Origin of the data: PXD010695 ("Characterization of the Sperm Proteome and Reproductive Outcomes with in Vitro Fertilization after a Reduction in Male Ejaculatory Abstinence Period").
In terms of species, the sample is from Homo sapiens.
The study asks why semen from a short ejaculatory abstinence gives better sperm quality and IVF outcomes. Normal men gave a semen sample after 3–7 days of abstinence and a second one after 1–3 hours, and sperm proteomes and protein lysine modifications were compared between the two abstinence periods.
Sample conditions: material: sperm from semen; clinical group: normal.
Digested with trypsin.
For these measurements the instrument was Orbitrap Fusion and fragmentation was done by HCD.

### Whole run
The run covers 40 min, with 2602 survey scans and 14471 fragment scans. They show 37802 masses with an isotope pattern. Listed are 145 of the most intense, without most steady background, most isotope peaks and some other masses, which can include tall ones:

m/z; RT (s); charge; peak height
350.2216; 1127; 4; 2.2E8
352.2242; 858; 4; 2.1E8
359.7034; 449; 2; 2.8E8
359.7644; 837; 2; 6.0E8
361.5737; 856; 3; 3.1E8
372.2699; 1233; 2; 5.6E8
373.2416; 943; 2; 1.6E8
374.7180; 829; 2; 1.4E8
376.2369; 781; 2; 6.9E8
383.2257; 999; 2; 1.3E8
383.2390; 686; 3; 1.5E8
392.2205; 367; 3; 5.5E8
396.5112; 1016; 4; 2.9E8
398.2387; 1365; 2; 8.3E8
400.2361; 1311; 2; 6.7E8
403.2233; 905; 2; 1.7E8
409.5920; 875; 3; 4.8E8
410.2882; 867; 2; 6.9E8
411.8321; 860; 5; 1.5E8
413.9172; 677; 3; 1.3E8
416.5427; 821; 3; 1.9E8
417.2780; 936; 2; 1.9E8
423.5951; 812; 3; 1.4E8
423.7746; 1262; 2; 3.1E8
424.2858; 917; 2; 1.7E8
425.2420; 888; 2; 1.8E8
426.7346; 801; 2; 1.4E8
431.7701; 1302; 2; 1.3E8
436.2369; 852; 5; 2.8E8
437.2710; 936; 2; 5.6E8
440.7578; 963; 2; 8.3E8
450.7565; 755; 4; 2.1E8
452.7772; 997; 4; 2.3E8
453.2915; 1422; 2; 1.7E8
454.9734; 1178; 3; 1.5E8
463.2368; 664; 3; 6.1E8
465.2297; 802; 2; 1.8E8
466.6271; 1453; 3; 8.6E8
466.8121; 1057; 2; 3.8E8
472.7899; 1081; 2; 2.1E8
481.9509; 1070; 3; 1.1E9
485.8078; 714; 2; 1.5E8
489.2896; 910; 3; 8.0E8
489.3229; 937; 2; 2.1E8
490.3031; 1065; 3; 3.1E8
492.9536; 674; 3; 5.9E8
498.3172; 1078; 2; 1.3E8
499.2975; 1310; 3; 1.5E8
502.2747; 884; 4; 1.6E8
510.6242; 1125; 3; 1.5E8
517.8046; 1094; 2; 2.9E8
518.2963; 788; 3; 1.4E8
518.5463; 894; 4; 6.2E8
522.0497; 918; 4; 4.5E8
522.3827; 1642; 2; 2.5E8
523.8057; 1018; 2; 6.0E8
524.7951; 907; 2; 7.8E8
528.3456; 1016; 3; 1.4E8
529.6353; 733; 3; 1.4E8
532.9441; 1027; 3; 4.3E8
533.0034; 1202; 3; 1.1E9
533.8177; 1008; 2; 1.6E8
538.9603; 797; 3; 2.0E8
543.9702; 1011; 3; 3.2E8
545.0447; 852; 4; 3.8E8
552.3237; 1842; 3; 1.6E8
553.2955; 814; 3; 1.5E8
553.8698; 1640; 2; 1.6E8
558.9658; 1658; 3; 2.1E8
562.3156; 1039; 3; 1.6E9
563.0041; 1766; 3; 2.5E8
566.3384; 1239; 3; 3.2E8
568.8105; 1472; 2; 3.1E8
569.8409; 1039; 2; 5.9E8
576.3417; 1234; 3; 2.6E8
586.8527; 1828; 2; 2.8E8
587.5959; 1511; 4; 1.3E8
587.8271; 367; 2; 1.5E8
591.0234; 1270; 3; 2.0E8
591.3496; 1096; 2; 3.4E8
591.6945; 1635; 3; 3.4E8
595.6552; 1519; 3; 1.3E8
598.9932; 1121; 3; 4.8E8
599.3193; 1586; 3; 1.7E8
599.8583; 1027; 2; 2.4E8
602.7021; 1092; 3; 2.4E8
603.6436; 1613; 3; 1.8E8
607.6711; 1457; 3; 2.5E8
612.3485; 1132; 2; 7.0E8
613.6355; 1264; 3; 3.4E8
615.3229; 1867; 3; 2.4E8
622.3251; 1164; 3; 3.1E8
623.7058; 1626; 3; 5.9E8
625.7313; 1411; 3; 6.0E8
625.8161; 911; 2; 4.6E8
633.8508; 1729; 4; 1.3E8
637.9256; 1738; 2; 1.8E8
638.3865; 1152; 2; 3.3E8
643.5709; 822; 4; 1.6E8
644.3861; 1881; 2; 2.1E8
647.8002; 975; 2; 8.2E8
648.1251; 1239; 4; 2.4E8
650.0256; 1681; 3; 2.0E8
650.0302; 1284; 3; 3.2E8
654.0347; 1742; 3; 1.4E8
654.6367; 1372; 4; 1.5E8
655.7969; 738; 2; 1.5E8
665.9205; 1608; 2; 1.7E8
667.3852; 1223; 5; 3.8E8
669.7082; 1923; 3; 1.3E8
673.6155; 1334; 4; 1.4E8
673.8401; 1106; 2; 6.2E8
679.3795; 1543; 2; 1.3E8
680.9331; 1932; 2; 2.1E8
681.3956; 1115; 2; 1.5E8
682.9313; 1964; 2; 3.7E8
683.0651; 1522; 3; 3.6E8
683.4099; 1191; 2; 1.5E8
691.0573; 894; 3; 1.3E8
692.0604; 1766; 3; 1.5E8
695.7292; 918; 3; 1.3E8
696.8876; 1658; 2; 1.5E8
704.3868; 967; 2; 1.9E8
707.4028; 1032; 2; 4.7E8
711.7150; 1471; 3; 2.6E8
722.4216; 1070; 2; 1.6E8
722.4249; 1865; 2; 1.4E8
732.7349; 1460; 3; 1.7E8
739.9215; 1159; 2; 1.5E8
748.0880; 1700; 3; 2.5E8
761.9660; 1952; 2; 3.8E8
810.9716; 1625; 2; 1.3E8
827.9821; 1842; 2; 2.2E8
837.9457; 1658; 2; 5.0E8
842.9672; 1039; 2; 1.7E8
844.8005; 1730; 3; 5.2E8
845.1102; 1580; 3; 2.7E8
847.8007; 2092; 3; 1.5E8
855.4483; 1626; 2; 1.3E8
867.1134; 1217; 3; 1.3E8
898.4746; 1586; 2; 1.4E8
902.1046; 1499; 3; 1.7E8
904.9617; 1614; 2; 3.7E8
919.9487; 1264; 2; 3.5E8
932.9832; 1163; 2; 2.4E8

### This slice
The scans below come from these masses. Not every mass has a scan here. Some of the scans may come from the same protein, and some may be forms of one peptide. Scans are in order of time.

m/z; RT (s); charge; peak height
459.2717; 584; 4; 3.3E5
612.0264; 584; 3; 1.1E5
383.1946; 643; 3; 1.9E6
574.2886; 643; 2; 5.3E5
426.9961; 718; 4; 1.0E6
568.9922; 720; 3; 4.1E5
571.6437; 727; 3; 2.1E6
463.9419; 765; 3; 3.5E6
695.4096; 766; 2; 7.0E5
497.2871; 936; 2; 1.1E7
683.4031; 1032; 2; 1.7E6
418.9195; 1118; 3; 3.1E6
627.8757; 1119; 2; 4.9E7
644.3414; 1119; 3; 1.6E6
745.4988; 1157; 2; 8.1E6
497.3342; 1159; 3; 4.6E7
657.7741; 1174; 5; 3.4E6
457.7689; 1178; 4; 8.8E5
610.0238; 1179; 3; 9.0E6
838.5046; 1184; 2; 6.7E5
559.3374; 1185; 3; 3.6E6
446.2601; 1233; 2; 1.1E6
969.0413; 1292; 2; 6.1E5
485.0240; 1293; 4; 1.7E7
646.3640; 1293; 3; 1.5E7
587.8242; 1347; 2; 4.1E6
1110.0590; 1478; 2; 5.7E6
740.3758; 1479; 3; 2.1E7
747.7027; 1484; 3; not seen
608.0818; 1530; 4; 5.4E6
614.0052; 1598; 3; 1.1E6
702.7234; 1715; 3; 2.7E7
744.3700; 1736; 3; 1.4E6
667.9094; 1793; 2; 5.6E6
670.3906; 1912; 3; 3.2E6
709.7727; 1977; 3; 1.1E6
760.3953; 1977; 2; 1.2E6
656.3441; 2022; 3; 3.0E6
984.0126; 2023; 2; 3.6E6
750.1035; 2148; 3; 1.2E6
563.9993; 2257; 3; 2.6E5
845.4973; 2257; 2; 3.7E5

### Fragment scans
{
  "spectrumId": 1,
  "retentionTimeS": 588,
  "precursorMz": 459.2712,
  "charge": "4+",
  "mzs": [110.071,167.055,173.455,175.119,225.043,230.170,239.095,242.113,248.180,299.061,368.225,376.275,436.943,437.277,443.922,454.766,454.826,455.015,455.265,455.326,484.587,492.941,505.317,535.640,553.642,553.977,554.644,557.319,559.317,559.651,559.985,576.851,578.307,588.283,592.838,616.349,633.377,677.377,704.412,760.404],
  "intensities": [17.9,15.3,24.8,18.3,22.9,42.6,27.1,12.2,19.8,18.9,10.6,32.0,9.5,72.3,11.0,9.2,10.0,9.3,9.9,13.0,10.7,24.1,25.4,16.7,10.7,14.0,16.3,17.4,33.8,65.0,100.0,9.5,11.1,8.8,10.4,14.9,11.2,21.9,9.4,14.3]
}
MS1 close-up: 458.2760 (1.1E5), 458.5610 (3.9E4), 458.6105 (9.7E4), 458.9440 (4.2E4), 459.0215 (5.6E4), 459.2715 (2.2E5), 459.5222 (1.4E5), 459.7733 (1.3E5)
Assigned peaks: 376.28 y1+ | 505.32 y2+ | 633.38 y3+ | 704.41 y4+ | 443.92 b7+++ | 616.35 y3-NH3+ | 557.32 b5-NH3++ | 592.84 b6-NH3++ | 454.77 p-H2O++++ | 455.02 p-NH3++++ | 230.17 tag ion | 455.27 p-NH3++++ M+1
Best hit: [TMT6plex]-REEEK[TMT6plex]AQEK[TMT6plex]
Estimated probability: 0.99

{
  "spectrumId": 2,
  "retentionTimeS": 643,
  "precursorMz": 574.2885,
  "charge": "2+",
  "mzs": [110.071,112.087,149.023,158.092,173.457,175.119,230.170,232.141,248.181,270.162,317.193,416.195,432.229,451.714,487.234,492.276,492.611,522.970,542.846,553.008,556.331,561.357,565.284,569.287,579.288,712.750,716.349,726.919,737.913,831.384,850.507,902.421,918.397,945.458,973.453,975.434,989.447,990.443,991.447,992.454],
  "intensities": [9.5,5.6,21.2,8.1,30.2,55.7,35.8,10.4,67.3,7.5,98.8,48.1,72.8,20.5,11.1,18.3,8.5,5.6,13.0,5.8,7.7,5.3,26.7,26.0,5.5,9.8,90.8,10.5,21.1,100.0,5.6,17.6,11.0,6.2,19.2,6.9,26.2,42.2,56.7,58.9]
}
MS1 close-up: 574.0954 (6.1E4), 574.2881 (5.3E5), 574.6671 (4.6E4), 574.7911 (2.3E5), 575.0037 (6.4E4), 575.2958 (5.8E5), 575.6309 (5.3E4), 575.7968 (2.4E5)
Assigned peaks: 175.12 y1+ | 317.19 y3+ | 579.29 y5+ | 432.23 b2+ | 569.29 b3+ | 831.38 b5+ | 416.20 b5++ | 902.42 b6+ | 451.71 b6++ | 973.45 b7+ | 487.23 b7++ | 158.09 y1-NH3+ | 945.46 a7+ | 565.28 p-H2O++ | 110.07 imm H | 112.09 imm R-NH3 | 230.17 tag ion
Best hit: [TMT6plex]-SDHFDAAR
Estimated probability: 0.98

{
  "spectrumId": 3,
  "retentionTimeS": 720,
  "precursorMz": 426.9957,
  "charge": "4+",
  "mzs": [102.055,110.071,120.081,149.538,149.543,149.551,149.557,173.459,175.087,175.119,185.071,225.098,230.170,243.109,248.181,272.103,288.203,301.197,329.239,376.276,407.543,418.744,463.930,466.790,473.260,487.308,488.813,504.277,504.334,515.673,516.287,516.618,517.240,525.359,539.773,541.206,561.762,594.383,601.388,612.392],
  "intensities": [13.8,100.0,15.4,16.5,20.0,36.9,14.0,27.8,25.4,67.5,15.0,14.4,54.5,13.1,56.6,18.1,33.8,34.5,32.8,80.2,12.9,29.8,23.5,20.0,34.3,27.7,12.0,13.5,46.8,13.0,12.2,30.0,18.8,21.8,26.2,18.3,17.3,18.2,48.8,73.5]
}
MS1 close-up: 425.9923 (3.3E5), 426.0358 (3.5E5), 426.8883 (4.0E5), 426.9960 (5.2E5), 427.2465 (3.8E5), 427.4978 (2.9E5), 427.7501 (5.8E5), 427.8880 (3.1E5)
Assigned peaks: 175.12 y1+ | 288.20 y2+ | 504.28 y4+ | 466.79 y6++ | 473.26 b8+++ | 102.06 imm E | 230.17 tag ion
Best hit: [TMT6plex]-REEEAK[TMT6plex]SELR
Estimated probability: 0.90

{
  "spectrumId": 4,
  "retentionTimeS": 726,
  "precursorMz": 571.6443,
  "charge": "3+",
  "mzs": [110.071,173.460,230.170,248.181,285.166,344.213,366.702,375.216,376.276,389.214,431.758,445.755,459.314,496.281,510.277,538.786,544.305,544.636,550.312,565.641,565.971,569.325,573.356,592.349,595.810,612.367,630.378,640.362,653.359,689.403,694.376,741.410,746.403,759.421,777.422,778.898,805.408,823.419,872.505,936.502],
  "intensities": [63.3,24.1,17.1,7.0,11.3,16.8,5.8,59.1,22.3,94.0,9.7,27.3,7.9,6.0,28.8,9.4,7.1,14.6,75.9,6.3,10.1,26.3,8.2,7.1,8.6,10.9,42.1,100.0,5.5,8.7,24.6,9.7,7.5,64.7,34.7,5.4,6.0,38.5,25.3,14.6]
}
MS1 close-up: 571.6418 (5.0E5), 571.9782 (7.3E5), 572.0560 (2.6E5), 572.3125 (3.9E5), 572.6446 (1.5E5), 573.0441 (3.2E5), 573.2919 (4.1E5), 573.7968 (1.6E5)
Assigned peaks: 376.28 y1+ | 694.38 y4+ | 823.42 y5+ | 936.50 y6+ | 344.21 b1+ | 569.33 b3+ | 640.36 b4+ | 777.42 b5+ | 389.21 b5++ | 445.76 b6++ | 510.28 b7++ | 538.79 b8++ | 595.81 b9++ | 459.31 y2-CH4SO+ | 573.36 y3-CH4SO+ | 630.38 y4-CH4SO+ | 759.42 y5-CH4SO+ | 805.41 y5-H2O+ | 872.51 y6-CH4SO+ | 612.37 a4+ | 550.31 p-CH4SO+++ | 565.64 p-H2O+++ | 565.97 p-NH3+++ | 110.07 imm H | 230.17 tag ion
Best hit: [TMT6plex]-NPQAHIEGNM[Oxidation]K[TMT6plex]
Estimated probability: 0.99

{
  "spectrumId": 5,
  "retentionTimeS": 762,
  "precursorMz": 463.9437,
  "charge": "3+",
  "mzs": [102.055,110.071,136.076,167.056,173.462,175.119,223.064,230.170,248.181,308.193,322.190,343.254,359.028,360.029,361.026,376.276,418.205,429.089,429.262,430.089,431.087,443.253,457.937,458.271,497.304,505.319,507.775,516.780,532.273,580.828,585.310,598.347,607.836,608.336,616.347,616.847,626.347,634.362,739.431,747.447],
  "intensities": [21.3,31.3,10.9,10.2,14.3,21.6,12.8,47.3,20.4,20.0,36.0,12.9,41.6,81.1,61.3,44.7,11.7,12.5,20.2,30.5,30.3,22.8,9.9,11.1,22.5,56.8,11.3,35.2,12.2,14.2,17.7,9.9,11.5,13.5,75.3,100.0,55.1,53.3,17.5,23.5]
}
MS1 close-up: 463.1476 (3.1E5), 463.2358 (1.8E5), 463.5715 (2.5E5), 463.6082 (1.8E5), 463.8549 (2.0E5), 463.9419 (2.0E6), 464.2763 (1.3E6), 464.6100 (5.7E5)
Assigned peaks: 376.28 y1+ | 505.32 y2+ | 634.36 y3+ | 747.45 y4+ | 322.19 b3++ | 443.25 b5++ | 507.78 b6++ | 616.35 y3-H2O+ | 497.30 b2-NH3+ | 626.35 b3-NH3+ | 739.43 b4-NH3+ | 457.94 p-H2O+++ | 458.27 p-NH3+++ | 102.06 imm E | 230.17 tag ion
Best hit: [TMT6plex]-RQELEEK[TMT6plex]
Estimated probability: 0.90

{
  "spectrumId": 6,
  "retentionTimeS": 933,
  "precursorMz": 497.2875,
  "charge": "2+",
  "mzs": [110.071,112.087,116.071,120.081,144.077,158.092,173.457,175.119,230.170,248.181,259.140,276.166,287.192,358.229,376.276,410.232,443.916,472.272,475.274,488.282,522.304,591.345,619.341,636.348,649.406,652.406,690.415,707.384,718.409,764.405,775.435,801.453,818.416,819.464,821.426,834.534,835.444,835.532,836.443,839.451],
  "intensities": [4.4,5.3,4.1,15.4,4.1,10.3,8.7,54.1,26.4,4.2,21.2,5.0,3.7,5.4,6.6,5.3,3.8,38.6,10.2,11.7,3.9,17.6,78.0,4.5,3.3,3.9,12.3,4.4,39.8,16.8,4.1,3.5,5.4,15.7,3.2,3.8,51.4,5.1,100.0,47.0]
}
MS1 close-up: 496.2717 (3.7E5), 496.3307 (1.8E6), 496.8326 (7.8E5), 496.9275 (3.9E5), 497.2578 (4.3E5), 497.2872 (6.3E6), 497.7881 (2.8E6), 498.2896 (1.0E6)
Assigned peaks: 175.12 y1+ | 276.17 y2+ | 522.30 y4+ | 636.35 y5+ | 707.38 y6+ | 287.19 b1+ | 358.23 b2+ | 472.27 b3+ | 619.34 b4+ | 718.41 b5+ | 819.46 b6+ | 158.09 y1-NH3+ | 259.14 y2-NH3+ | 801.45 b6-H2O+ | 591.35 a4+ | 690.42 a5+ | 488.28 p-H2O++ | 112.09 imm R-NH3 | 120.08 imm F | 230.17 tag ion
Best hit: [TMT6plex]-GANFVTR
Estimated probability: 0.99

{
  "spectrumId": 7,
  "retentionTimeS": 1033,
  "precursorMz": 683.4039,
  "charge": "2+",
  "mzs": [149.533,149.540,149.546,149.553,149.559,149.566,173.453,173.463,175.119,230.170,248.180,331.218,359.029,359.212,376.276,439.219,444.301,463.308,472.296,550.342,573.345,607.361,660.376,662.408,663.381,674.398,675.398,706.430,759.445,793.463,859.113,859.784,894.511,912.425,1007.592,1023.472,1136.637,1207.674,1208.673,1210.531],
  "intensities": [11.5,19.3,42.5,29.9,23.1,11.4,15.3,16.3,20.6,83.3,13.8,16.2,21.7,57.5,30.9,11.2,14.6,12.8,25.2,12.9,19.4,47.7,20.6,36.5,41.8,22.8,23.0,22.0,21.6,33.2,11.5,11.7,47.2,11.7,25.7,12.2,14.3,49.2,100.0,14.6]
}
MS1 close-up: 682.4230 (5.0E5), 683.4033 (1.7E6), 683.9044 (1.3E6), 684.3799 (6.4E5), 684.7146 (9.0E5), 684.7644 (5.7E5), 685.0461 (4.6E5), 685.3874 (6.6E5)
Assigned peaks: 376.28 y1+ | 463.31 y2+ | 550.34 y3+ | 607.36 y4+ | 706.43 y5+ | 793.46 y6+ | 894.51 y7+ | 1007.59 y8+ | 359.21 b1+ | 472.30 b2+ | 573.35 b3+ | 660.38 b4+ | 759.45 b5+ | 331.22 a1+ | 444.30 a2+ | 674.40 p-H2O++ | 230.17 tag ion
Best hit: [TMT6plex]-EITSVGSSK[TMT6plex]
Estimated probability: 0.99

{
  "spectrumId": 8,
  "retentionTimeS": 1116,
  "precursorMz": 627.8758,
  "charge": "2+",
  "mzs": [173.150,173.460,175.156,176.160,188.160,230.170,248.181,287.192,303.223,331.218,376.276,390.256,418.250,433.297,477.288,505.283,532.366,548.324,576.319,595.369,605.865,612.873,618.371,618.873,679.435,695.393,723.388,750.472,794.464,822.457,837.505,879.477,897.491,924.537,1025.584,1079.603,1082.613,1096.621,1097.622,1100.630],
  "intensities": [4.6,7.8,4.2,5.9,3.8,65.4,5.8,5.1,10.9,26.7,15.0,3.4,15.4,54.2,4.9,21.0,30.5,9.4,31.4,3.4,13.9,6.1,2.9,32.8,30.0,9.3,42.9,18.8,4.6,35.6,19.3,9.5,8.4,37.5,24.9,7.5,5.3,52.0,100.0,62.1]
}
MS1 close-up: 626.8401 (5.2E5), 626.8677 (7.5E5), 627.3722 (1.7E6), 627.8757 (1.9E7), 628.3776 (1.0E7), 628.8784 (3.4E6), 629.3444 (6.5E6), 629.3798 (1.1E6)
Assigned peaks: 376.28 y1+ | 433.30 y2+ | 532.37 y3+ | 679.44 y4+ | 750.47 y5+ | 837.51 y6+ | 924.54 y7+ | 331.22 b1+ | 418.25 b2+ | 505.28 b3+ | 576.32 b4+ | 723.39 b5+ | 822.46 b6+ | 879.48 b7+ | 303.22 a1+ | 390.26 a2+ | 477.29 a3+ | 548.32 a4+ | 695.39 a5+ | 794.46 a6+ | 618.87 p-H2O++ | 230.17 tag ion
Best hit: [TMT6plex]-TSSAFVGK[TMT6plex]
Estimated probability: 0.99

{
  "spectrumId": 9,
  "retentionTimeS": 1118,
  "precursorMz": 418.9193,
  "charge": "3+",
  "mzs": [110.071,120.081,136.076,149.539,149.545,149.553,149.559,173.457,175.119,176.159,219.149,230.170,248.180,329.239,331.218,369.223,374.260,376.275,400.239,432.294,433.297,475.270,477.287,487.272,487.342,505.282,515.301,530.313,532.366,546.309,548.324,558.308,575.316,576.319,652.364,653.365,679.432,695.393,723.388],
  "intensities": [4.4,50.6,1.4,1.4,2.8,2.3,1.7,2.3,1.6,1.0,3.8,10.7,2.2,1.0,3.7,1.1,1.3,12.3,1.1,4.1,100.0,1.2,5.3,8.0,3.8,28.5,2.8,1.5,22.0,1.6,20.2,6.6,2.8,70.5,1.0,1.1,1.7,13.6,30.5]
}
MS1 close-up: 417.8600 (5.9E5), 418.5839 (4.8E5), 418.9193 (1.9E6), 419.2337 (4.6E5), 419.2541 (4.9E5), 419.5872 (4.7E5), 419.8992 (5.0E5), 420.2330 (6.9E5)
Same neutral mass as scan 8, at another charge and at about the same time. Shared peaks include that scan's b1+, b3+, b4+, b5+, y1+, y2+, y3+ and y4+.
Assigned peaks: 376.28 y1+ | 433.30 y2+ | 532.37 y3+ | 679.43 y4+ | 331.22 b1+ | 505.28 b3+ | 576.32 b4+ | 723.39 b5+ | 400.24 b2-H2O+ | 487.27 b3-H2O+ | 558.31 b4-H2O+ | 477.29 a3+ | 548.32 a4+ | 695.39 a5+ | 120.08 imm F | 230.17 tag ion
Best hit: [TMT6plex]-TSSAFVGK[TMT6plex]
Estimated probability: 0.99

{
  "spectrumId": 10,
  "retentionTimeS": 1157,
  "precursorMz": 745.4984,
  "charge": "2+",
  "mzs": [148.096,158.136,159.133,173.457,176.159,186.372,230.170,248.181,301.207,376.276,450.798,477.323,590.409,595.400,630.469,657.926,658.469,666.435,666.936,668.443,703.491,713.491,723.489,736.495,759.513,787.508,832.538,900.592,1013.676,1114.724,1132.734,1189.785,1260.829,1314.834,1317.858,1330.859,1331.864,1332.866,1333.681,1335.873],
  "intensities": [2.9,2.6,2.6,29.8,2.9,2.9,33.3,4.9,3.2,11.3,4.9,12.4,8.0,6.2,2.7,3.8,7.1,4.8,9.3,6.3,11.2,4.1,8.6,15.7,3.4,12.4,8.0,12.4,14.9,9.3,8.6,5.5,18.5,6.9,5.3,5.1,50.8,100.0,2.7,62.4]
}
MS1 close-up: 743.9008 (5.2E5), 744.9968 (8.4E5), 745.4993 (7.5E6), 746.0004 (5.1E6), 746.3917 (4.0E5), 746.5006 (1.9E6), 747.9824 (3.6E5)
Assigned peaks: 376.28 y1+ | 477.32 y2+ | 590.41 y3+ | 703.49 y4+ | 832.54 y5+ | 1189.79 y6+ | 595.40 y6++ | 301.21 b1+ | 658.47 b2+ | 787.51 b3+ | 900.59 b4+ | 450.80 b4++ | 1013.68 b5+ | 1114.72 b6+ | 630.47 a2+ | 759.51 a3+ | 736.50 p-H2O++ | 230.17 tag ion
Best hit: [TMT6plex]-AK[TMT6plex]EILTK[TMT6plex]
Estimated probability: 0.99

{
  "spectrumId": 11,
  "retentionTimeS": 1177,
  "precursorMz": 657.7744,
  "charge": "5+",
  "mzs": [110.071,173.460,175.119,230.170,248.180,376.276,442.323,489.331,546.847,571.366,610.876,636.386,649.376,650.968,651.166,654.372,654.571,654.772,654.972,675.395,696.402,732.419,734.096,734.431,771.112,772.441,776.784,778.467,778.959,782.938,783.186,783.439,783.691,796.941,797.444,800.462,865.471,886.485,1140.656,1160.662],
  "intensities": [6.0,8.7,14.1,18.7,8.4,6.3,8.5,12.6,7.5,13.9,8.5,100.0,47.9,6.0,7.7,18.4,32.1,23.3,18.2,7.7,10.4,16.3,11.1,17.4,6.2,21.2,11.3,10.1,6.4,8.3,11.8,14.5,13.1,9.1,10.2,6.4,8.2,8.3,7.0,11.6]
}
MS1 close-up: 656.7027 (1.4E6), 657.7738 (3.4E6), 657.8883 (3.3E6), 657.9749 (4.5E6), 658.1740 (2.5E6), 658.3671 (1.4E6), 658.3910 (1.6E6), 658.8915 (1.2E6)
Assigned peaks: 376.28 y1+ | 489.33 y4++ | 546.85 y5++ | 610.88 y6++ | 675.40 y7++ | 732.42 y8++ | 796.94 y9++ | 865.47 y10++ | 696.40 y11+++ | 734.10 y12+++ | 776.78 y13+++ | 800.46 y14+++ | 442.32 b2+ | 571.37 b3+ | 772.44 b5+ | 886.49 b6+ | 778.47 b10++ | 654.37 p-NH3^5 | 110.07 imm H | 230.17 tag ion | 654.57 p-NH3^5 M+1 | 654.77 p-NH3^5 M+2 | 654.97 p-NH3^5 M+3 | 734.43 y12+++ M+1 | 797.44 y9++ M+1
Best hit: [TMT6plex]-LVESNNAQIK[TMT6plex]HENEQDMLK[TMT6plex]K[TMT6plex]
Estimated probability: 0.99

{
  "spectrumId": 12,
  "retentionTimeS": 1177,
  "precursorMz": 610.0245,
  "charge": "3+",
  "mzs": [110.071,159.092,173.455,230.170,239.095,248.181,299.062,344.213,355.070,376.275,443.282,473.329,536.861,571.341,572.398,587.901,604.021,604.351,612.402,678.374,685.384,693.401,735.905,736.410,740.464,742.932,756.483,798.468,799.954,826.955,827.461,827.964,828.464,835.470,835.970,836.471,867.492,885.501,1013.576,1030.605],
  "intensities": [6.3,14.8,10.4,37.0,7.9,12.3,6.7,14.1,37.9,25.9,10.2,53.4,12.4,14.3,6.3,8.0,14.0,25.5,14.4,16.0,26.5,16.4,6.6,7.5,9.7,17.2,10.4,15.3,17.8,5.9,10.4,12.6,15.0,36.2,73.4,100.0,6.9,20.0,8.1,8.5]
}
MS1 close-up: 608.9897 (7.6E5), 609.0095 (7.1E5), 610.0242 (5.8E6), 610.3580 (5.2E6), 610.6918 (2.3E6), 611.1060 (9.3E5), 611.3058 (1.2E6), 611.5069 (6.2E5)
Assigned peaks: 376.28 y1+ | 473.33 y2+ | 1030.61 y6+ | 693.40 y9++ | 742.93 y10++ | 344.21 b1+ | 443.28 b2+ | 571.34 b3+ | 685.38 b4+ | 798.47 b5+ | 885.50 b6+ | 678.37 b9++ | 612.40 y3-NH3+ | 740.46 y4-NH3+ | 1013.58 y6-NH3+ | 867.49 b6-H2O+ | 604.02 p-H2O+++ | 604.35 p-NH3+++ | 159.09 imm W | 230.17 tag ion
Best hit: [TMT6plex]-NVQNISWQRPK[TMT6plex]
Estimated probability: 0.99

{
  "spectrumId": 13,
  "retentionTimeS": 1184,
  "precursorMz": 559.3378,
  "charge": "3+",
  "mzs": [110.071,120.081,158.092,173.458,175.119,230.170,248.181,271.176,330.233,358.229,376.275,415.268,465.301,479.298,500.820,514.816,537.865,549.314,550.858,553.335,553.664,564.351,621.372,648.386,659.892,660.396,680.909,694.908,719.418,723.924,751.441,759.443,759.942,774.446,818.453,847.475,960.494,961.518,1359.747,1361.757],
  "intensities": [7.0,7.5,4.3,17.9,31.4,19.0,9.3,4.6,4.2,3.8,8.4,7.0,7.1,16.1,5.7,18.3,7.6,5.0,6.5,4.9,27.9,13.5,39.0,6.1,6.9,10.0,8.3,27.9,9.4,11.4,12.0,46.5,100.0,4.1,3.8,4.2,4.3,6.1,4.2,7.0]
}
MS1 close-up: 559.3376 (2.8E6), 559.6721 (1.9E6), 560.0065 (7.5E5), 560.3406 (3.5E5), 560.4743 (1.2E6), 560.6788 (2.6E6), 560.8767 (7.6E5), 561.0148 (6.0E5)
Assigned peaks: 175.12 y1+ | 549.31 y4+ | 648.39 y5+ | 719.42 y6+ | 847.48 y7+ | 961.52 y8+ | 659.89 y9++ | 358.23 b1+ | 415.27 b3++ | 479.30 b4++ | 514.82 b5++ | 564.35 b6++ | 621.37 b7++ | 694.91 b8++ | 751.44 b9++ | 158.09 y1-NH3+ | 271.18 y2-NH3+ | 330.23 a1+ | 553.34 p-H2O+++ | 553.66 p-NH3+++ | 120.08 imm F | 230.17 tag ion | 660.40 y9++ M+1
Best hit: [TMT6plex]-QK[TMT6plex]NQAVNFLR
Estimated probability: 0.99

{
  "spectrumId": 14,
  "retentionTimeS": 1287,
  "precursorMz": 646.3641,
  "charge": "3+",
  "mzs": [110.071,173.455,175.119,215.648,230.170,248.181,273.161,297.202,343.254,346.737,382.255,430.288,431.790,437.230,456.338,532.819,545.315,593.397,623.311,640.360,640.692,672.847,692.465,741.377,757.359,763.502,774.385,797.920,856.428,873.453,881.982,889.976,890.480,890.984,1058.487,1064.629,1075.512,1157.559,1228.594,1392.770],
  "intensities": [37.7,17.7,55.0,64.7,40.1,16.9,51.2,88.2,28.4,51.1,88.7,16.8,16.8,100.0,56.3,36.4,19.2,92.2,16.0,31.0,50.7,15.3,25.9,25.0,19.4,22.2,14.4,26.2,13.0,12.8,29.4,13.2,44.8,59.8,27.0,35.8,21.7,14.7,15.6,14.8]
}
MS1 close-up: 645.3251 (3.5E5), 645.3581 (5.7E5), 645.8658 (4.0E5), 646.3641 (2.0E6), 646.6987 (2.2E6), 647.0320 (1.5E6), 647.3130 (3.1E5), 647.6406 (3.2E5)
Assigned peaks: 175.12 y1+ | 430.29 y3+ | 215.65 y3++ | 545.32 y4+ | 273.16 y4++ | 774.39 y6+ | 873.45 y7+ | 437.23 y7++ | 1075.51 y9+ | 623.31 y11++ | 672.85 y12++ | 741.38 y13++ | 797.92 y14++ | 343.25 b1+ | 456.34 b2+ | 593.40 b3+ | 297.20 b3++ | 692.47 b4+ | 346.74 b4++ | 763.50 b5+ | 382.26 b5++ | 431.79 b6++ | 1064.63 b8+ | 532.82 b8++ | 1392.77 b11+ | 881.98 b14++ | 757.36 y6-NH3+ | 856.43 y7-NH3+ | 1058.49 y9-NH3+ | 1157.56 y10-NH3+ | 1228.59 y11-NH3+ | 640.36 p-H2O+++ | 640.69 p-NH3+++ | 110.07 imm H | 230.17 tag ion
Best hit: [TMT6plex]-LLHVAVSDVNDDVRR
Estimated probability: 0.99

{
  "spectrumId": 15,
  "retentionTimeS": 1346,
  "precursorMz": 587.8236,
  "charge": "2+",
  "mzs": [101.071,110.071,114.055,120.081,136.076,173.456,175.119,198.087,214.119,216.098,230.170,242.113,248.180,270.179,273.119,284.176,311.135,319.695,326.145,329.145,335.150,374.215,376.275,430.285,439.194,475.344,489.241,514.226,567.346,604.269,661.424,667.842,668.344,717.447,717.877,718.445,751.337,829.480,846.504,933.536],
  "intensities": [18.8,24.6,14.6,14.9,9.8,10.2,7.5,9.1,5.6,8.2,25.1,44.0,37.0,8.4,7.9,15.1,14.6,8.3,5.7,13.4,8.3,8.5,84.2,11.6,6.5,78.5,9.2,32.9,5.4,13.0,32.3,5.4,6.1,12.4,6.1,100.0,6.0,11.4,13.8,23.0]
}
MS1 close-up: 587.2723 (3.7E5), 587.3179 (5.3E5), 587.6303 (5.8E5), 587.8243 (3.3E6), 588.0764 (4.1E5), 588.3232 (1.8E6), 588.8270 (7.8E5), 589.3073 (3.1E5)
Assigned peaks: 376.28 y1+ | 475.34 y2+ | 661.42 y3+ | 718.45 y4+ | 846.50 y5+ | 933.54 y6+ | 114.06 b1+ | 242.11 b2+ | 329.15 b3+ | 514.23 b5+ | 829.48 y5-NH3+ | 311.14 b3-H2O+ | 439.19 b4-H2O+ | 214.12 a2+ | 198.09 internal QS-H2O | 216.10 internal QS | 273.12 internal SQG | 101.07 imm Q | 230.17 tag ion
Best hit: [Acetyl]-AQSQGWVK[TMT6plex]
Estimated probability: 0.99

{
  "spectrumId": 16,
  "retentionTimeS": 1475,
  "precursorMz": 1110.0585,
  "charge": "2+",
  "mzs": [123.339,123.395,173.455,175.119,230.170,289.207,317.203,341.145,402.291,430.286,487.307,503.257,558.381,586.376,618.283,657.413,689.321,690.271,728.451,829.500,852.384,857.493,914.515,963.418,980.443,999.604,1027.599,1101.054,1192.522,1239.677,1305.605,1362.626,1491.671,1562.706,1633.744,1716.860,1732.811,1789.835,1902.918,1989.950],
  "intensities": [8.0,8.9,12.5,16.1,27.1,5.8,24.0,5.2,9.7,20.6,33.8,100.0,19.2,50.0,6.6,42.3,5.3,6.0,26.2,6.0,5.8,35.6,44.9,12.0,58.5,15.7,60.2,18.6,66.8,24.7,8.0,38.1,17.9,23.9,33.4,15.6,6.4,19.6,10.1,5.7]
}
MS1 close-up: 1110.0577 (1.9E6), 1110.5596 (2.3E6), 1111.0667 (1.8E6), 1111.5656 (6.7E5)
Assigned peaks: 175.12 y1+ | 503.26 y5+ | 618.28 y6+ | 689.32 y7+ | 852.38 y8+ | 980.44 y9+ | 1192.52 y11+ | 1305.61 y12+ | 1362.63 y13+ | 1491.67 y14+ | 1562.71 y15+ | 1633.74 y16+ | 1732.81 y17+ | 1789.84 y18+ | 317.20 b1+ | 430.29 b2+ | 487.31 b3+ | 586.38 b4+ | 657.41 b5+ | 728.45 b6+ | 857.49 b7+ | 914.52 b8+ | 1027.60 b9+ | 1239.68 b11+ | 1716.86 b15+ | 1902.92 b17+ | 963.42 y9-NH3+ | 289.21 a1+ | 402.29 a2+ | 558.38 a4+ | 829.50 a7+ | 999.60 a9+ | 1101.05 p-H2O++ | 341.15 internal PDQ | 690.27 internal PDQYAD | 230.17 tag ion
Best hit: [TMT6plex]-SLGVAAEGLPDQYADGEAAR
Estimated probability: 0.99

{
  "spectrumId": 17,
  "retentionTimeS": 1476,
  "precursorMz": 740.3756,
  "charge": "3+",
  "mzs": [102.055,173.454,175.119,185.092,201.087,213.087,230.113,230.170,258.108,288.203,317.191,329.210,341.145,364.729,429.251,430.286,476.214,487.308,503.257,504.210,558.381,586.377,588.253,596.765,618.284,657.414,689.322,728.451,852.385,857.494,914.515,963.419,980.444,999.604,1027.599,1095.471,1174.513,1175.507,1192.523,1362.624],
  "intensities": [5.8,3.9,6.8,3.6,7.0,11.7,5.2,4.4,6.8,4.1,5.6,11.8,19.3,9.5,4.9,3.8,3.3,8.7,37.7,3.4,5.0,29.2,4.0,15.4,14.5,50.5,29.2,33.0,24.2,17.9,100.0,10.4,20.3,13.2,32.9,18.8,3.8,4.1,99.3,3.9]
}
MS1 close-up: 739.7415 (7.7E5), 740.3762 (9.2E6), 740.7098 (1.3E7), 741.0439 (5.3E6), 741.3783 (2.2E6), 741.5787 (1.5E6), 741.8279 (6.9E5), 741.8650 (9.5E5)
The same neutral mass as scan 16, at another charge and at about the same time. Recurring here: that scan's y1+, y5+, y6+, y7+, y8+, y9+, y11+ and y13+.
Assigned peaks: 175.12 y1+ | 317.19 y3+ | 503.26 y5+ | 618.28 y6+ | 689.32 y7+ | 852.39 y8+ | 980.44 y9+ | 1095.47 y10+ | 1192.52 y11+ | 596.77 y11++ | 1362.62 y13+ | 430.29 b2+ | 487.31 b3+ | 586.38 b4+ | 657.41 b5+ | 728.45 b6+ | 857.49 b7+ | 914.52 b8+ | 1027.60 b9+ | 963.42 y9-NH3+ | 1174.51 y11-H2O+ | 1175.51 y11-NH3+ | 588.25 y11-NH3++ | 558.38 a4+ | 999.60 a9+ | 185.09 internal PD-CO | 201.09 internal AE | 213.09 internal PD | 258.11 internal AEG | 341.15 internal PDQ | 504.21 internal PDQY | 102.06 imm E | 230.17 tag ion
Best hit: [TMT6plex]-SLGVAAEGLPDQYADGEAAR
Estimated probability: 0.99

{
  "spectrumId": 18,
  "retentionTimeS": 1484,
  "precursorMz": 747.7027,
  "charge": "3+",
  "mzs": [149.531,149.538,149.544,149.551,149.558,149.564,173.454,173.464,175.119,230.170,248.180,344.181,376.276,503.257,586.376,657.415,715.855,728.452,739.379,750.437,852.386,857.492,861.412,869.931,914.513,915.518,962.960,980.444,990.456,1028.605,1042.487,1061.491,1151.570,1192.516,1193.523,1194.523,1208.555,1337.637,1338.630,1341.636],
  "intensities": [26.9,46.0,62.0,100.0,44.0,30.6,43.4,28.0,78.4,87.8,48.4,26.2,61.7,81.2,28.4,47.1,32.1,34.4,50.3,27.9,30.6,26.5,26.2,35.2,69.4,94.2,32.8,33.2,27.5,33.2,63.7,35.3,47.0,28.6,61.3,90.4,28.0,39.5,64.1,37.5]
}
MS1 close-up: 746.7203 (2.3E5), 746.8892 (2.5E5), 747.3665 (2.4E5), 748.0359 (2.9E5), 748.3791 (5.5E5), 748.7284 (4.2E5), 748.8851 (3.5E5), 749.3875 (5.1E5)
Relative to scan 17, the neutral mass is about 21.98 Da heavier. Shared peaks include scan 17's b5+, b6+, b7+, b8+, y1+, y5+, y8+ and y9+.
Assigned peaks: 175.12 y1+ | 503.26 y5+ | 852.39 y8+ | 980.44 y9+ | 962.96 y19++ | 586.38 b4+ | 657.42 b5+ | 728.45 b6+ | 857.49 b7+ | 914.51 b8+ | 230.17 tag ion
Best hit: [TMT6plex]-SLGVAAEGLPDQYADGEAAR with a sodium ion in place of a proton (+21.982 Da) (unlocalised)
Estimated probability: 0.90

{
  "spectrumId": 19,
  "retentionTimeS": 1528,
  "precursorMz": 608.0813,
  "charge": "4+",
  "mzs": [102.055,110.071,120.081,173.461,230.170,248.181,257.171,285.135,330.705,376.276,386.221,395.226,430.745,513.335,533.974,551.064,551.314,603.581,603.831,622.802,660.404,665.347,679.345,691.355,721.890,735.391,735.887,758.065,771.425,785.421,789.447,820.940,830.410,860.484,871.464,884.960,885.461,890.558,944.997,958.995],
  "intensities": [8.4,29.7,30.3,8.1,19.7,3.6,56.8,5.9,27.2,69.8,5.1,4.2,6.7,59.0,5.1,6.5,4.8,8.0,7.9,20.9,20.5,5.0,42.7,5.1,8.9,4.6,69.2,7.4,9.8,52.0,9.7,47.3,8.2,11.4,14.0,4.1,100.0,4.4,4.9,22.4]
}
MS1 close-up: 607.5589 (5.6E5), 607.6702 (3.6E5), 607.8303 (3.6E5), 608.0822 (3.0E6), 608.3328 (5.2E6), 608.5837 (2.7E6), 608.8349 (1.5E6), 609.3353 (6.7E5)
Assigned peaks: 376.28 y1+ | 513.34 y2+ | 257.17 y2++ | 660.40 y3+ | 330.71 y3++ | 789.45 y4+ | 395.23 y4++ | 860.48 y5+ | 430.75 y5++ | 533.97 y11+++ | 551.06 y14++++ | 830.41 b5+ | 622.80 b8++ | 679.35 b9++ | 735.89 b10++ | 785.42 b11++ | 820.94 b12++ | 885.46 b13++ | 959.00 b14++ | 386.22 y4-H2O++ | 603.58 p-H2O++++ | 603.83 p-NH3++++ | 285.14 internal FH | 102.06 imm E | 110.07 imm H | 120.08 imm F | 230.17 tag ion | 551.31 y14++++ M+1
Best hit: [Acetyl]-ADEK[TMT6plex]DREEIIVAEFHK[TMT6plex]
Estimated probability: 0.99

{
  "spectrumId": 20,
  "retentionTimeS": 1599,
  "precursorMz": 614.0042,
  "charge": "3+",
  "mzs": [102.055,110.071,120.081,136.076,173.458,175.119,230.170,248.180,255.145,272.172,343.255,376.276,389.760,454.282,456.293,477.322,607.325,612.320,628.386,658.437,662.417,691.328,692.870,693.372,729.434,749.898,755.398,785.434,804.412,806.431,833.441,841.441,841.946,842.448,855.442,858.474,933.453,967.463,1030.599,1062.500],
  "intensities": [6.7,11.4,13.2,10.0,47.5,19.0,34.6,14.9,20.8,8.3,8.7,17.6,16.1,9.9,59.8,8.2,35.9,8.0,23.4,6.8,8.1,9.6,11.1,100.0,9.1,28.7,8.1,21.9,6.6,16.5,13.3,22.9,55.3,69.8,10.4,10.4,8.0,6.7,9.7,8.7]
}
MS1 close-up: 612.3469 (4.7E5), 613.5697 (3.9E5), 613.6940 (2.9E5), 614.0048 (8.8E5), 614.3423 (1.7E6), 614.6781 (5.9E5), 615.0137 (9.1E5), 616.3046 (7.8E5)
Assigned peaks: 175.12 y1+ | 389.76 y4++ | 454.28 y5++ | 755.40 y10++ | 691.33 b4+ | 804.41 b5+ | 933.45 b6+ | 1062.50 b7+ | 662.42 y3-NH3+ | 102.06 imm E | 120.08 imm F | 230.17 tag ion
Best hit: [TMT6plex]-TC[Carbamidomethyl]EALEEVFK[TMT6plex]R
Estimated probability: 0.90

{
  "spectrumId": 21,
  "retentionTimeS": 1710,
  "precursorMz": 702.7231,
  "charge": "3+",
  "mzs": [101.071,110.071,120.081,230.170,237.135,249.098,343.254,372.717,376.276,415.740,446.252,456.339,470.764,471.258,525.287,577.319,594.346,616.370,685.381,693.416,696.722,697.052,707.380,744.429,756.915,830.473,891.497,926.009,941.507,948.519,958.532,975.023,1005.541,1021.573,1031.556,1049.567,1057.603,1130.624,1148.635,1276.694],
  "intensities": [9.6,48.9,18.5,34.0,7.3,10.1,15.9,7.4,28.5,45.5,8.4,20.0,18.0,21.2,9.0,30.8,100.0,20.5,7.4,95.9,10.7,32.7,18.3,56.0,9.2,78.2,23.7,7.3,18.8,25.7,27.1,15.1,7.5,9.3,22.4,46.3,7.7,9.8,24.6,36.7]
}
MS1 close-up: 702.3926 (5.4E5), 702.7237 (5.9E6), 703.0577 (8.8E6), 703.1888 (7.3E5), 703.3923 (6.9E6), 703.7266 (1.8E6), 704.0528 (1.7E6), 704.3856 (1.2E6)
Assigned peaks: -
Best hit: unassigned

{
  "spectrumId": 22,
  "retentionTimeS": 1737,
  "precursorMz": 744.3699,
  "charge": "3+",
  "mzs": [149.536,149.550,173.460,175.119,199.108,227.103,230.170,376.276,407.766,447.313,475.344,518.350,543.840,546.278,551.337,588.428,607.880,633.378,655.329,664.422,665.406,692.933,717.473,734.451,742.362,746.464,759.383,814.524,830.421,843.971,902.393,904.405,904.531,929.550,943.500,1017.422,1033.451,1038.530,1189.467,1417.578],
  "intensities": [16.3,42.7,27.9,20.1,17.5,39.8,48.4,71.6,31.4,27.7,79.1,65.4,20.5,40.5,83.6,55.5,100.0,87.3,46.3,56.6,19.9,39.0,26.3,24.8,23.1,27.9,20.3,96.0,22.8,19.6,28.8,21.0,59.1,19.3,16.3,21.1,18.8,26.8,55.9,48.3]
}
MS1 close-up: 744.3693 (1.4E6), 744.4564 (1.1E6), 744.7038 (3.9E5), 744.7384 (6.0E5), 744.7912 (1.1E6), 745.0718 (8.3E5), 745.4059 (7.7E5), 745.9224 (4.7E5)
Assigned peaks: 376.28 y1+ | 475.34 y2+ | 588.43 y3+ | 717.47 y4+ | 814.52 y5+ | 407.77 y5++ | 929.55 y6+ | 655.33 b3+ | 742.36 b4+ | 902.39 b5+ | 1017.42 b6+ | 1189.47 b8+ | 1417.58 b10+ | 230.17 tag ion
Best hit: [TMT6plex]-YFDSC[Carbamidomethyl]N[Deamidated]GDLDPEIVK[TMT6plex]
Estimated probability: 0.99

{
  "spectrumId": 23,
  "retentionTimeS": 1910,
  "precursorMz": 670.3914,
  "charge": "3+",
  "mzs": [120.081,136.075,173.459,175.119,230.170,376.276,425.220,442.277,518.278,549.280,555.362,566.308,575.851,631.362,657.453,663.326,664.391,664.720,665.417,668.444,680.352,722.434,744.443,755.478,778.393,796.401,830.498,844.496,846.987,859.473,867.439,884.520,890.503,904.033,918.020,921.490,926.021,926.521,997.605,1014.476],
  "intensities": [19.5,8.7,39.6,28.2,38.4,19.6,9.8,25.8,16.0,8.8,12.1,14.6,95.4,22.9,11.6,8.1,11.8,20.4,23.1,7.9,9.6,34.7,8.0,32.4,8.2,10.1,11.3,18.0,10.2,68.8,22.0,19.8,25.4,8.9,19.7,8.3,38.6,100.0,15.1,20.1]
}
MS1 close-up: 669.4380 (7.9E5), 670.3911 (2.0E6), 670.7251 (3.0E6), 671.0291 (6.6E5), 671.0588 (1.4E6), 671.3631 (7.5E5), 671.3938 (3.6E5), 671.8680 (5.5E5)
Assigned peaks: 175.12 y1+ | 566.31 y4+ | 680.35 y5+ | 575.85 y7++ | 846.99 y12++ | 518.28 b3+ | 631.36 b4+ | 744.44 b5+ | 859.47 b6+ | 665.42 b8++ | 722.43 b9++ | 844.50 b11++ | 918.02 b12++ | 549.28 y4-NH3+ | 663.33 y5-NH3+ | 664.39 p-H2O+++ | 664.72 p-NH3+++ | 120.08 imm F | 230.17 tag ion
Best hit: [TMT6plex]-SSNLLDLK[TMT6plex]NPFFR
Estimated probability: 0.99
Likely co-fragmented peptide: [TMT6plex]-TQYSSAM[Oxidation]LESLLPGIR (3+, m/z 671.03): 442.28 y4+ | 555.36 y5+ | 668.44 y6+ | 755.48 y7+ | 796.40 b5+ | 867.44 b6+ | 884.52 y8+ | 997.61 y9+ | 1014.48 b7+

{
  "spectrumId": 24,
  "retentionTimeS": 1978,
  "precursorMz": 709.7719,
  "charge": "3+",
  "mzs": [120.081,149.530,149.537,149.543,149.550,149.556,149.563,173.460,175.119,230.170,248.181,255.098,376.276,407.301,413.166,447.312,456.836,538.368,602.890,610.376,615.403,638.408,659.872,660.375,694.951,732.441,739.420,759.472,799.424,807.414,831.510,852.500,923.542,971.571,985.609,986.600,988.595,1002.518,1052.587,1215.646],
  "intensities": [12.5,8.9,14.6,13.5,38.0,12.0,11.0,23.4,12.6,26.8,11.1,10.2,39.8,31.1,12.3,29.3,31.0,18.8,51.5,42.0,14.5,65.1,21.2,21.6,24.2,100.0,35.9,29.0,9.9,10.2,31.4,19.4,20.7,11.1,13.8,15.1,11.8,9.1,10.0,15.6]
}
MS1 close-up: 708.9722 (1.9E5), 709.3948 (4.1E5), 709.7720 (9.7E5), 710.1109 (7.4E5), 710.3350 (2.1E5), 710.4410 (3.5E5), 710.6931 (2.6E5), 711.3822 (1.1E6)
Assigned peaks: 376.28 y1+ | 447.31 y2+ | 610.38 y3+ | 739.42 y4+ | 852.50 y5+ | 923.54 y6+ | 1052.59 y7+ | 1215.65 y8+ | 407.30 b3++ | 456.84 b4++ | 538.37 b5++ | 602.89 b6++ | 638.41 b7++ | 694.95 b8++ | 759.47 b9++ | 230.17 tag ion
Best hit: [TMT6plex]-K[TMT6plex]LLVYEALEYAK[TMT6plex]
Estimated probability: 0.99

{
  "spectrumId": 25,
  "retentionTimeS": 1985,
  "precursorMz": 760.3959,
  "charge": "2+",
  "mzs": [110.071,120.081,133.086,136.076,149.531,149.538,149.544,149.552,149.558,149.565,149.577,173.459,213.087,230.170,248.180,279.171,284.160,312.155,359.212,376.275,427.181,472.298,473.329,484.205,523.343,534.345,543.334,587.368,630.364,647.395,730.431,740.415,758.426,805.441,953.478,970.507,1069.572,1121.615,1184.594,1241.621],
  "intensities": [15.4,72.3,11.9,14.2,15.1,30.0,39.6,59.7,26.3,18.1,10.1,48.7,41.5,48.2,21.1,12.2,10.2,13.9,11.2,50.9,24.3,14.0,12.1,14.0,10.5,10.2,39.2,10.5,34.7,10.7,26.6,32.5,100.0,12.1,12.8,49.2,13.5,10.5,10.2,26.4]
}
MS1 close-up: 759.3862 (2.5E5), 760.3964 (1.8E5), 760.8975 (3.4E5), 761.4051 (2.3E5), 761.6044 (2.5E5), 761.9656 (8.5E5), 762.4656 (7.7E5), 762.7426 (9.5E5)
Assigned peaks: -
Best hit: no confident match

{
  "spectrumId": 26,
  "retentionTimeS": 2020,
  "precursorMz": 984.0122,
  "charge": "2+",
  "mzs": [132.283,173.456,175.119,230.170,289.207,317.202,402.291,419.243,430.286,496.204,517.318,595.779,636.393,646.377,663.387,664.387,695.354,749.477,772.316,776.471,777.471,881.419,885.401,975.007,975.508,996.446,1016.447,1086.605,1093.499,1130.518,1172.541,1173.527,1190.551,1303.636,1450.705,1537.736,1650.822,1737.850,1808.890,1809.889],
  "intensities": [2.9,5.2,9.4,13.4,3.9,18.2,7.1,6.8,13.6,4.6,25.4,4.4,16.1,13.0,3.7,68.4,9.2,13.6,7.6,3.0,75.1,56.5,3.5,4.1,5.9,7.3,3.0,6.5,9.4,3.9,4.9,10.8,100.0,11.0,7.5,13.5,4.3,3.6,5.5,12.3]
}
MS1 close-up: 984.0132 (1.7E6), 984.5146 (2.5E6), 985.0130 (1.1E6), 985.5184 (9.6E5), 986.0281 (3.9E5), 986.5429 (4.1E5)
Assigned peaks: 175.12 y1+ | 419.24 y3+ | 695.35 y5+ | 881.42 y7+ | 996.45 y8+ | 1093.50 y9+ | 1190.55 y10+ | 595.78 y10++ | 1303.64 y11+ | 1450.71 y12+ | 1537.74 y13+ | 1650.82 y14+ | 317.20 b1+ | 430.29 b2+ | 517.32 b3+ | 664.39 b4+ | 777.47 b5+ | 1086.61 b8+ | 1172.54 y10-H2O+ | 1173.53 y10-NH3+ | 646.38 b4-H2O+ | 289.21 a1+ | 402.29 a2+ | 636.39 a4+ | 749.48 a5+ | 975.01 p-H2O++ | 496.20 internal PPDGE | 230.17 tag ion | 975.51 p-H2O++ M+1
Best hit: [TMT6plex]-SISFIPPDGEFELMR
Estimated probability: 0.99

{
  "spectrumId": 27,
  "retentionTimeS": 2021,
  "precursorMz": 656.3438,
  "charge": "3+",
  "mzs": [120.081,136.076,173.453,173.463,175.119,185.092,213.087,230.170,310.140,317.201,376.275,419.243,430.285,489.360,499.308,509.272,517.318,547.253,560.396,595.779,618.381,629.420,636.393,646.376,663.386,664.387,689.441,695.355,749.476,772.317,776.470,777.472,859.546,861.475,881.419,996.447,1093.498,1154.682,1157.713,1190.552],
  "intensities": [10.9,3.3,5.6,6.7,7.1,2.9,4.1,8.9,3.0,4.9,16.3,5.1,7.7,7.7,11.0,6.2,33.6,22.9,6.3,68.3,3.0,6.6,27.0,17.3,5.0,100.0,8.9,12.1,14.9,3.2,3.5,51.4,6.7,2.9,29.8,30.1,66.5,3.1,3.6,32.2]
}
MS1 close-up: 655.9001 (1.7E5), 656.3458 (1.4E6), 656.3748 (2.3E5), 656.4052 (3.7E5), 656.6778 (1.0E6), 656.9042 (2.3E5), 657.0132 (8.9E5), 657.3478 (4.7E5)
The same neutral mass as scan 26, in a different charge state and at about the same time. Shared peaks include scan 26's y1+, y3+, y5+, y7+, y8+, y9+, y10+ and y10++.
Assigned peaks: 175.12 y1+ | 419.24 y3+ | 695.36 y5+ | 881.42 y7+ | 996.45 y8+ | 1093.50 y9+ | 547.25 y9++ | 1190.55 y10+ | 595.78 y10++ | 317.20 b1+ | 430.29 b2+ | 517.32 b3+ | 664.39 b4+ | 777.47 b5+ | 499.31 b3-H2O+ | 646.38 b4-H2O+ | 636.39 a4+ | 749.48 a5+ | 185.09 internal PD-CO | 213.09 internal PD | 310.14 internal PPD | 120.08 imm F | 230.17 tag ion
Best hit: [TMT6plex]-SISFIPPDGEFELMR
Estimated probability: 0.99

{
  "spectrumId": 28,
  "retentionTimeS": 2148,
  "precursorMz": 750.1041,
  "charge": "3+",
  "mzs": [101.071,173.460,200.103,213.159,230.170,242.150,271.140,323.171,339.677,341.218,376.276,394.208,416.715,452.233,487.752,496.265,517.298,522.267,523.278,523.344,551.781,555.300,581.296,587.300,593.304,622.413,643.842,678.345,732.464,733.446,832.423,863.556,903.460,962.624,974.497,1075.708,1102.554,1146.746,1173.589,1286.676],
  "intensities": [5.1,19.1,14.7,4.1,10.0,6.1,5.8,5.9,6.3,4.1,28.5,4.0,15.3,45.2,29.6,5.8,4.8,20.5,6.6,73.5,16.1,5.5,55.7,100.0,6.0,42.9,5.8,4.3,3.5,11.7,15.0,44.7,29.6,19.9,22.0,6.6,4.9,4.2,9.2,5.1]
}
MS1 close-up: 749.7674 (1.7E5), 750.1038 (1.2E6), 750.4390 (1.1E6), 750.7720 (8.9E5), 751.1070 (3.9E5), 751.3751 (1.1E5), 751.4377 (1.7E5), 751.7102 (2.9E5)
Assigned peaks: 376.28 y1+ | 523.34 y2+ | 622.41 y3+ | 863.56 y5+ | 962.62 y6+ | 1075.71 y7+ | 1146.75 y8+ | 581.30 b3+ | 678.35 b4+ | 832.42 b6+ | 903.46 b7+ | 974.50 b8+ | 1102.55 b9+ | 1173.59 b10+ | 1286.68 b11+ | 732.46 y4-H2O+ | 733.45 y4-NH3+ | 517.30 b3-CH4SO+ | 200.10 internal AQ | 213.16 internal LV | 242.15 internal LQ | 271.14 internal AAQ | 323.17 internal PPGA | 341.22 internal VLQ | 394.21 internal PPGAA | 522.27 internal PPGAAQ | 101.07 imm Q | 230.17 tag ion
Best hit: [TMT6plex]-M[Oxidation]GFPPGAAQALVLQVFK[TMT6plex]
Estimated probability: 0.99

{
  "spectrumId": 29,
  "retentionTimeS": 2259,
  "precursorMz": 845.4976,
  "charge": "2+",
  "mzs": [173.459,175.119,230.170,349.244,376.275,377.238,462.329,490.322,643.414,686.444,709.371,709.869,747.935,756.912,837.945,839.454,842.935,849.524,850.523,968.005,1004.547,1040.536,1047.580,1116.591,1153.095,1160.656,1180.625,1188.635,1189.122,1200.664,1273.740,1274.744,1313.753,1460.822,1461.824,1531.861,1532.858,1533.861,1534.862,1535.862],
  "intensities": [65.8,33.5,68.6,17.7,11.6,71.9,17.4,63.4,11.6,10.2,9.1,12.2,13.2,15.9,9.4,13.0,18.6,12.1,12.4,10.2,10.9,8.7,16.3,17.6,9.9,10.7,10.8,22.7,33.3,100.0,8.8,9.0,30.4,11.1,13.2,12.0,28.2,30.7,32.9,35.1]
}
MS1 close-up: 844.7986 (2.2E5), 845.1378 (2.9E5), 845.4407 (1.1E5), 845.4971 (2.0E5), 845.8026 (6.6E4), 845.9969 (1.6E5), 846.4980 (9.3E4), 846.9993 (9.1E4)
Assigned peaks: 175.12 y1+ | 643.41 y5+ | 1004.55 y8+ | 1200.66 y10+ | 1313.75 y11+ | 377.24 b1+ | 490.32 b2+ | 686.44 b4+ | 1047.58 b7+ | 1160.66 b8+ | 1273.74 b9+ | 349.24 a1+ | 462.33 a2+ | 230.17 tag ion | 1274.74 b9+ M+1
Best hit: [TMT6plex]-FLPVMTEILLER
Estimated probability: 0.99

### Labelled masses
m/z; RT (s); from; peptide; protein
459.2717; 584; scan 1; [TMT6plex]-REEEK[TMT6plex]AQEK[TMT6plex]; CFAP53
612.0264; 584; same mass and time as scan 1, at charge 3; [TMT6plex]-REEEK[TMT6plex]AQEK[TMT6plex]; CFAP53
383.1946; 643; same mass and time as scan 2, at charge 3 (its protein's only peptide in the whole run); [TMT6plex]-SDHFDAAR; ALMS1 (rests on one peptide)
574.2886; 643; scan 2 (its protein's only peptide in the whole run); [TMT6plex]-SDHFDAAR; ALMS1 (rests on one peptide)
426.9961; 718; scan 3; [TMT6plex]-REEEAK[TMT6plex]SELR; EIF2B4
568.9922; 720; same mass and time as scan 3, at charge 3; [TMT6plex]-REEEAK[TMT6plex]SELR; EIF2B4
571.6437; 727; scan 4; [TMT6plex]-NPQAHIEGNM[Oxidation]K[TMT6plex]; GMDS
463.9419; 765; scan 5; [TMT6plex]-RQELEEK[TMT6plex]; NUDCD3 (or a close relative)
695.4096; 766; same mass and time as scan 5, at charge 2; [TMT6plex]-RQELEEK[TMT6plex]; NUDCD3 (or a close relative)
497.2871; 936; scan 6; [TMT6plex]-GANFVTR; GMDS
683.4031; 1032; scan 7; [TMT6plex]-EITSVGSSK[TMT6plex]; EIF2B4
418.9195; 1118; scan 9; [TMT6plex]-TSSAFVGK[TMT6plex]; PSMD1
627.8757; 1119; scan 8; [TMT6plex]-TSSAFVGK[TMT6plex]; PSMD1
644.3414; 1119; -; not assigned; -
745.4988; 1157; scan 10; [TMT6plex]-AK[TMT6plex]EILTK[TMT6plex]; PPP2CA (or a close relative)
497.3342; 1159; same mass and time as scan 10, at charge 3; [TMT6plex]-AK[TMT6plex]EILTK[TMT6plex]; PPP2CA (or a close relative)
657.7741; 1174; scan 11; [TMT6plex]-LVESNNAQIK[TMT6plex]HENEQDMLK[TMT6plex]K[TMT6plex]; CFAP53
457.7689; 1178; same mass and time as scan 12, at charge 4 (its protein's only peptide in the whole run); [TMT6plex]-NVQNISWQRPK[TMT6plex]; CAPN11 (rests on one peptide)
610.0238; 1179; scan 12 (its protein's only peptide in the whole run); [TMT6plex]-NVQNISWQRPK[TMT6plex]; CAPN11 (rests on one peptide)
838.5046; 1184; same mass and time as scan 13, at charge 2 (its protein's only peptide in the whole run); [TMT6plex]-QK[TMT6plex]NQAVNFLR; CHMP1B (rests on one peptide)
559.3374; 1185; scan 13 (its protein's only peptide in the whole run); [TMT6plex]-QK[TMT6plex]NQAVNFLR; CHMP1B (rests on one peptide)
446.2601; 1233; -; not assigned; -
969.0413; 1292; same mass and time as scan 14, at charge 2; [TMT6plex]-LLHVAVSDVNDDVRR; PSMD1
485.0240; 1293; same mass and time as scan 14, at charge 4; [TMT6plex]-LLHVAVSDVNDDVRR; PSMD1
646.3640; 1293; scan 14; [TMT6plex]-LLHVAVSDVNDDVRR; PSMD1
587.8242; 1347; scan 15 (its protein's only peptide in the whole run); [Acetyl]-AQSQGWVK[TMT6plex]; IMMP2L (rests on one peptide)
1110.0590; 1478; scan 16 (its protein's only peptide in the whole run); [TMT6plex]-SLGVAAEGLPDQYADGEAAR; GNMT (rests on one peptide)
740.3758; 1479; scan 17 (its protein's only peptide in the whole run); [TMT6plex]-SLGVAAEGLPDQYADGEAAR; GNMT (rests on one peptide)
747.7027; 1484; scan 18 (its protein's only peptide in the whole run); [TMT6plex]-SLGVAAEGLPDQYADGEAAR plus a sodium ion in place of a proton (+21.982 Da), site not determined; GNMT (rests on one peptide)
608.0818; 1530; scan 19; [Acetyl]-ADEK[TMT6plex]DREEIIVAEFHK[TMT6plex]; EFCAB2
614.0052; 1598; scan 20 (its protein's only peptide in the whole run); [TMT6plex]-TC[Carbamidomethyl]EALEEVFK[TMT6plex]R; PPP1R37 (rests on one peptide)
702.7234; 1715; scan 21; not assigned; -
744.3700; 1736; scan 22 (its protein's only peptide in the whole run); [TMT6plex]-YFDSC[Carbamidomethyl]N[Deamidated]GDLDPEIVK[TMT6plex]; CDK5 (rests on one peptide)
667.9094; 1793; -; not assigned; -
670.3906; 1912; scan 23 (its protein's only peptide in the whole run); [TMT6plex]-SSNLLDLK[TMT6plex]NPFFR; CARM1 (rests on one peptide)
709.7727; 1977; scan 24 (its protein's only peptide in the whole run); [TMT6plex]-K[TMT6plex]LLVYEALEYAK[TMT6plex]; RMDN1 (rests on one peptide)
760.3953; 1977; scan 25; not assigned; -
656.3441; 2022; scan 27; [TMT6plex]-SISFIPPDGEFELMR; AP2M1
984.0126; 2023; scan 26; [TMT6plex]-SISFIPPDGEFELMR; AP2M1
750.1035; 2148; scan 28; [TMT6plex]-M[Oxidation]GFPPGAAQALVLQVFK[TMT6plex]; NUDCD3
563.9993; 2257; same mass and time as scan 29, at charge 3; [TMT6plex]-FLPVMTEILLER; EFCAB2 (or a close relative)
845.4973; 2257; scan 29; [TMT6plex]-FLPVMTEILLER; EFCAB2 (or a close relative)

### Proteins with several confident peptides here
- Scans 1 and 11: 2 peptides of Cilia- and flagella-associated protein 53 (CFAP53, Q96M91). These scans cover residues 258-277 and 350-358 of its 514 residues.
- Scans 3 and 7: 2 peptides of Translation initiation factor eIF2B subunit delta (EIF2B4, Q9UI10). These scans cover residues 283-301 of its 523 residues.
- Scans 4 and 6: 2 peptides of GDP-mannose 4,6 dehydratase (GMDS, O60547). These scans cover residues 71-81 and 215-221 of its 372 residues.
- Scans 5 and 28: 2 peptides of NudC domain-containing protein 3 (NUDCD3, Q8IVD9). These scans cover residues 51-67 and 81-87 of its 361 residues. 1 of the peptides could also come from a close relative.
- Scans 8, 9 and 14: 2 peptides of 26S proteasome non-ATPase regulatory subunit 1 (PSMD1, Q99460). These scans cover residues 303-310 and 602-616 of its 953 residues.
- Scans 19 and 29: 2 peptides of Isoform 2 of Dynein regulatory complex protein 8 (EFCAB2, Q5VUJ9-2). These scans cover residues 2-17 and 76-87 of its 162 residues. 1 of the peptides could also come from a close relative.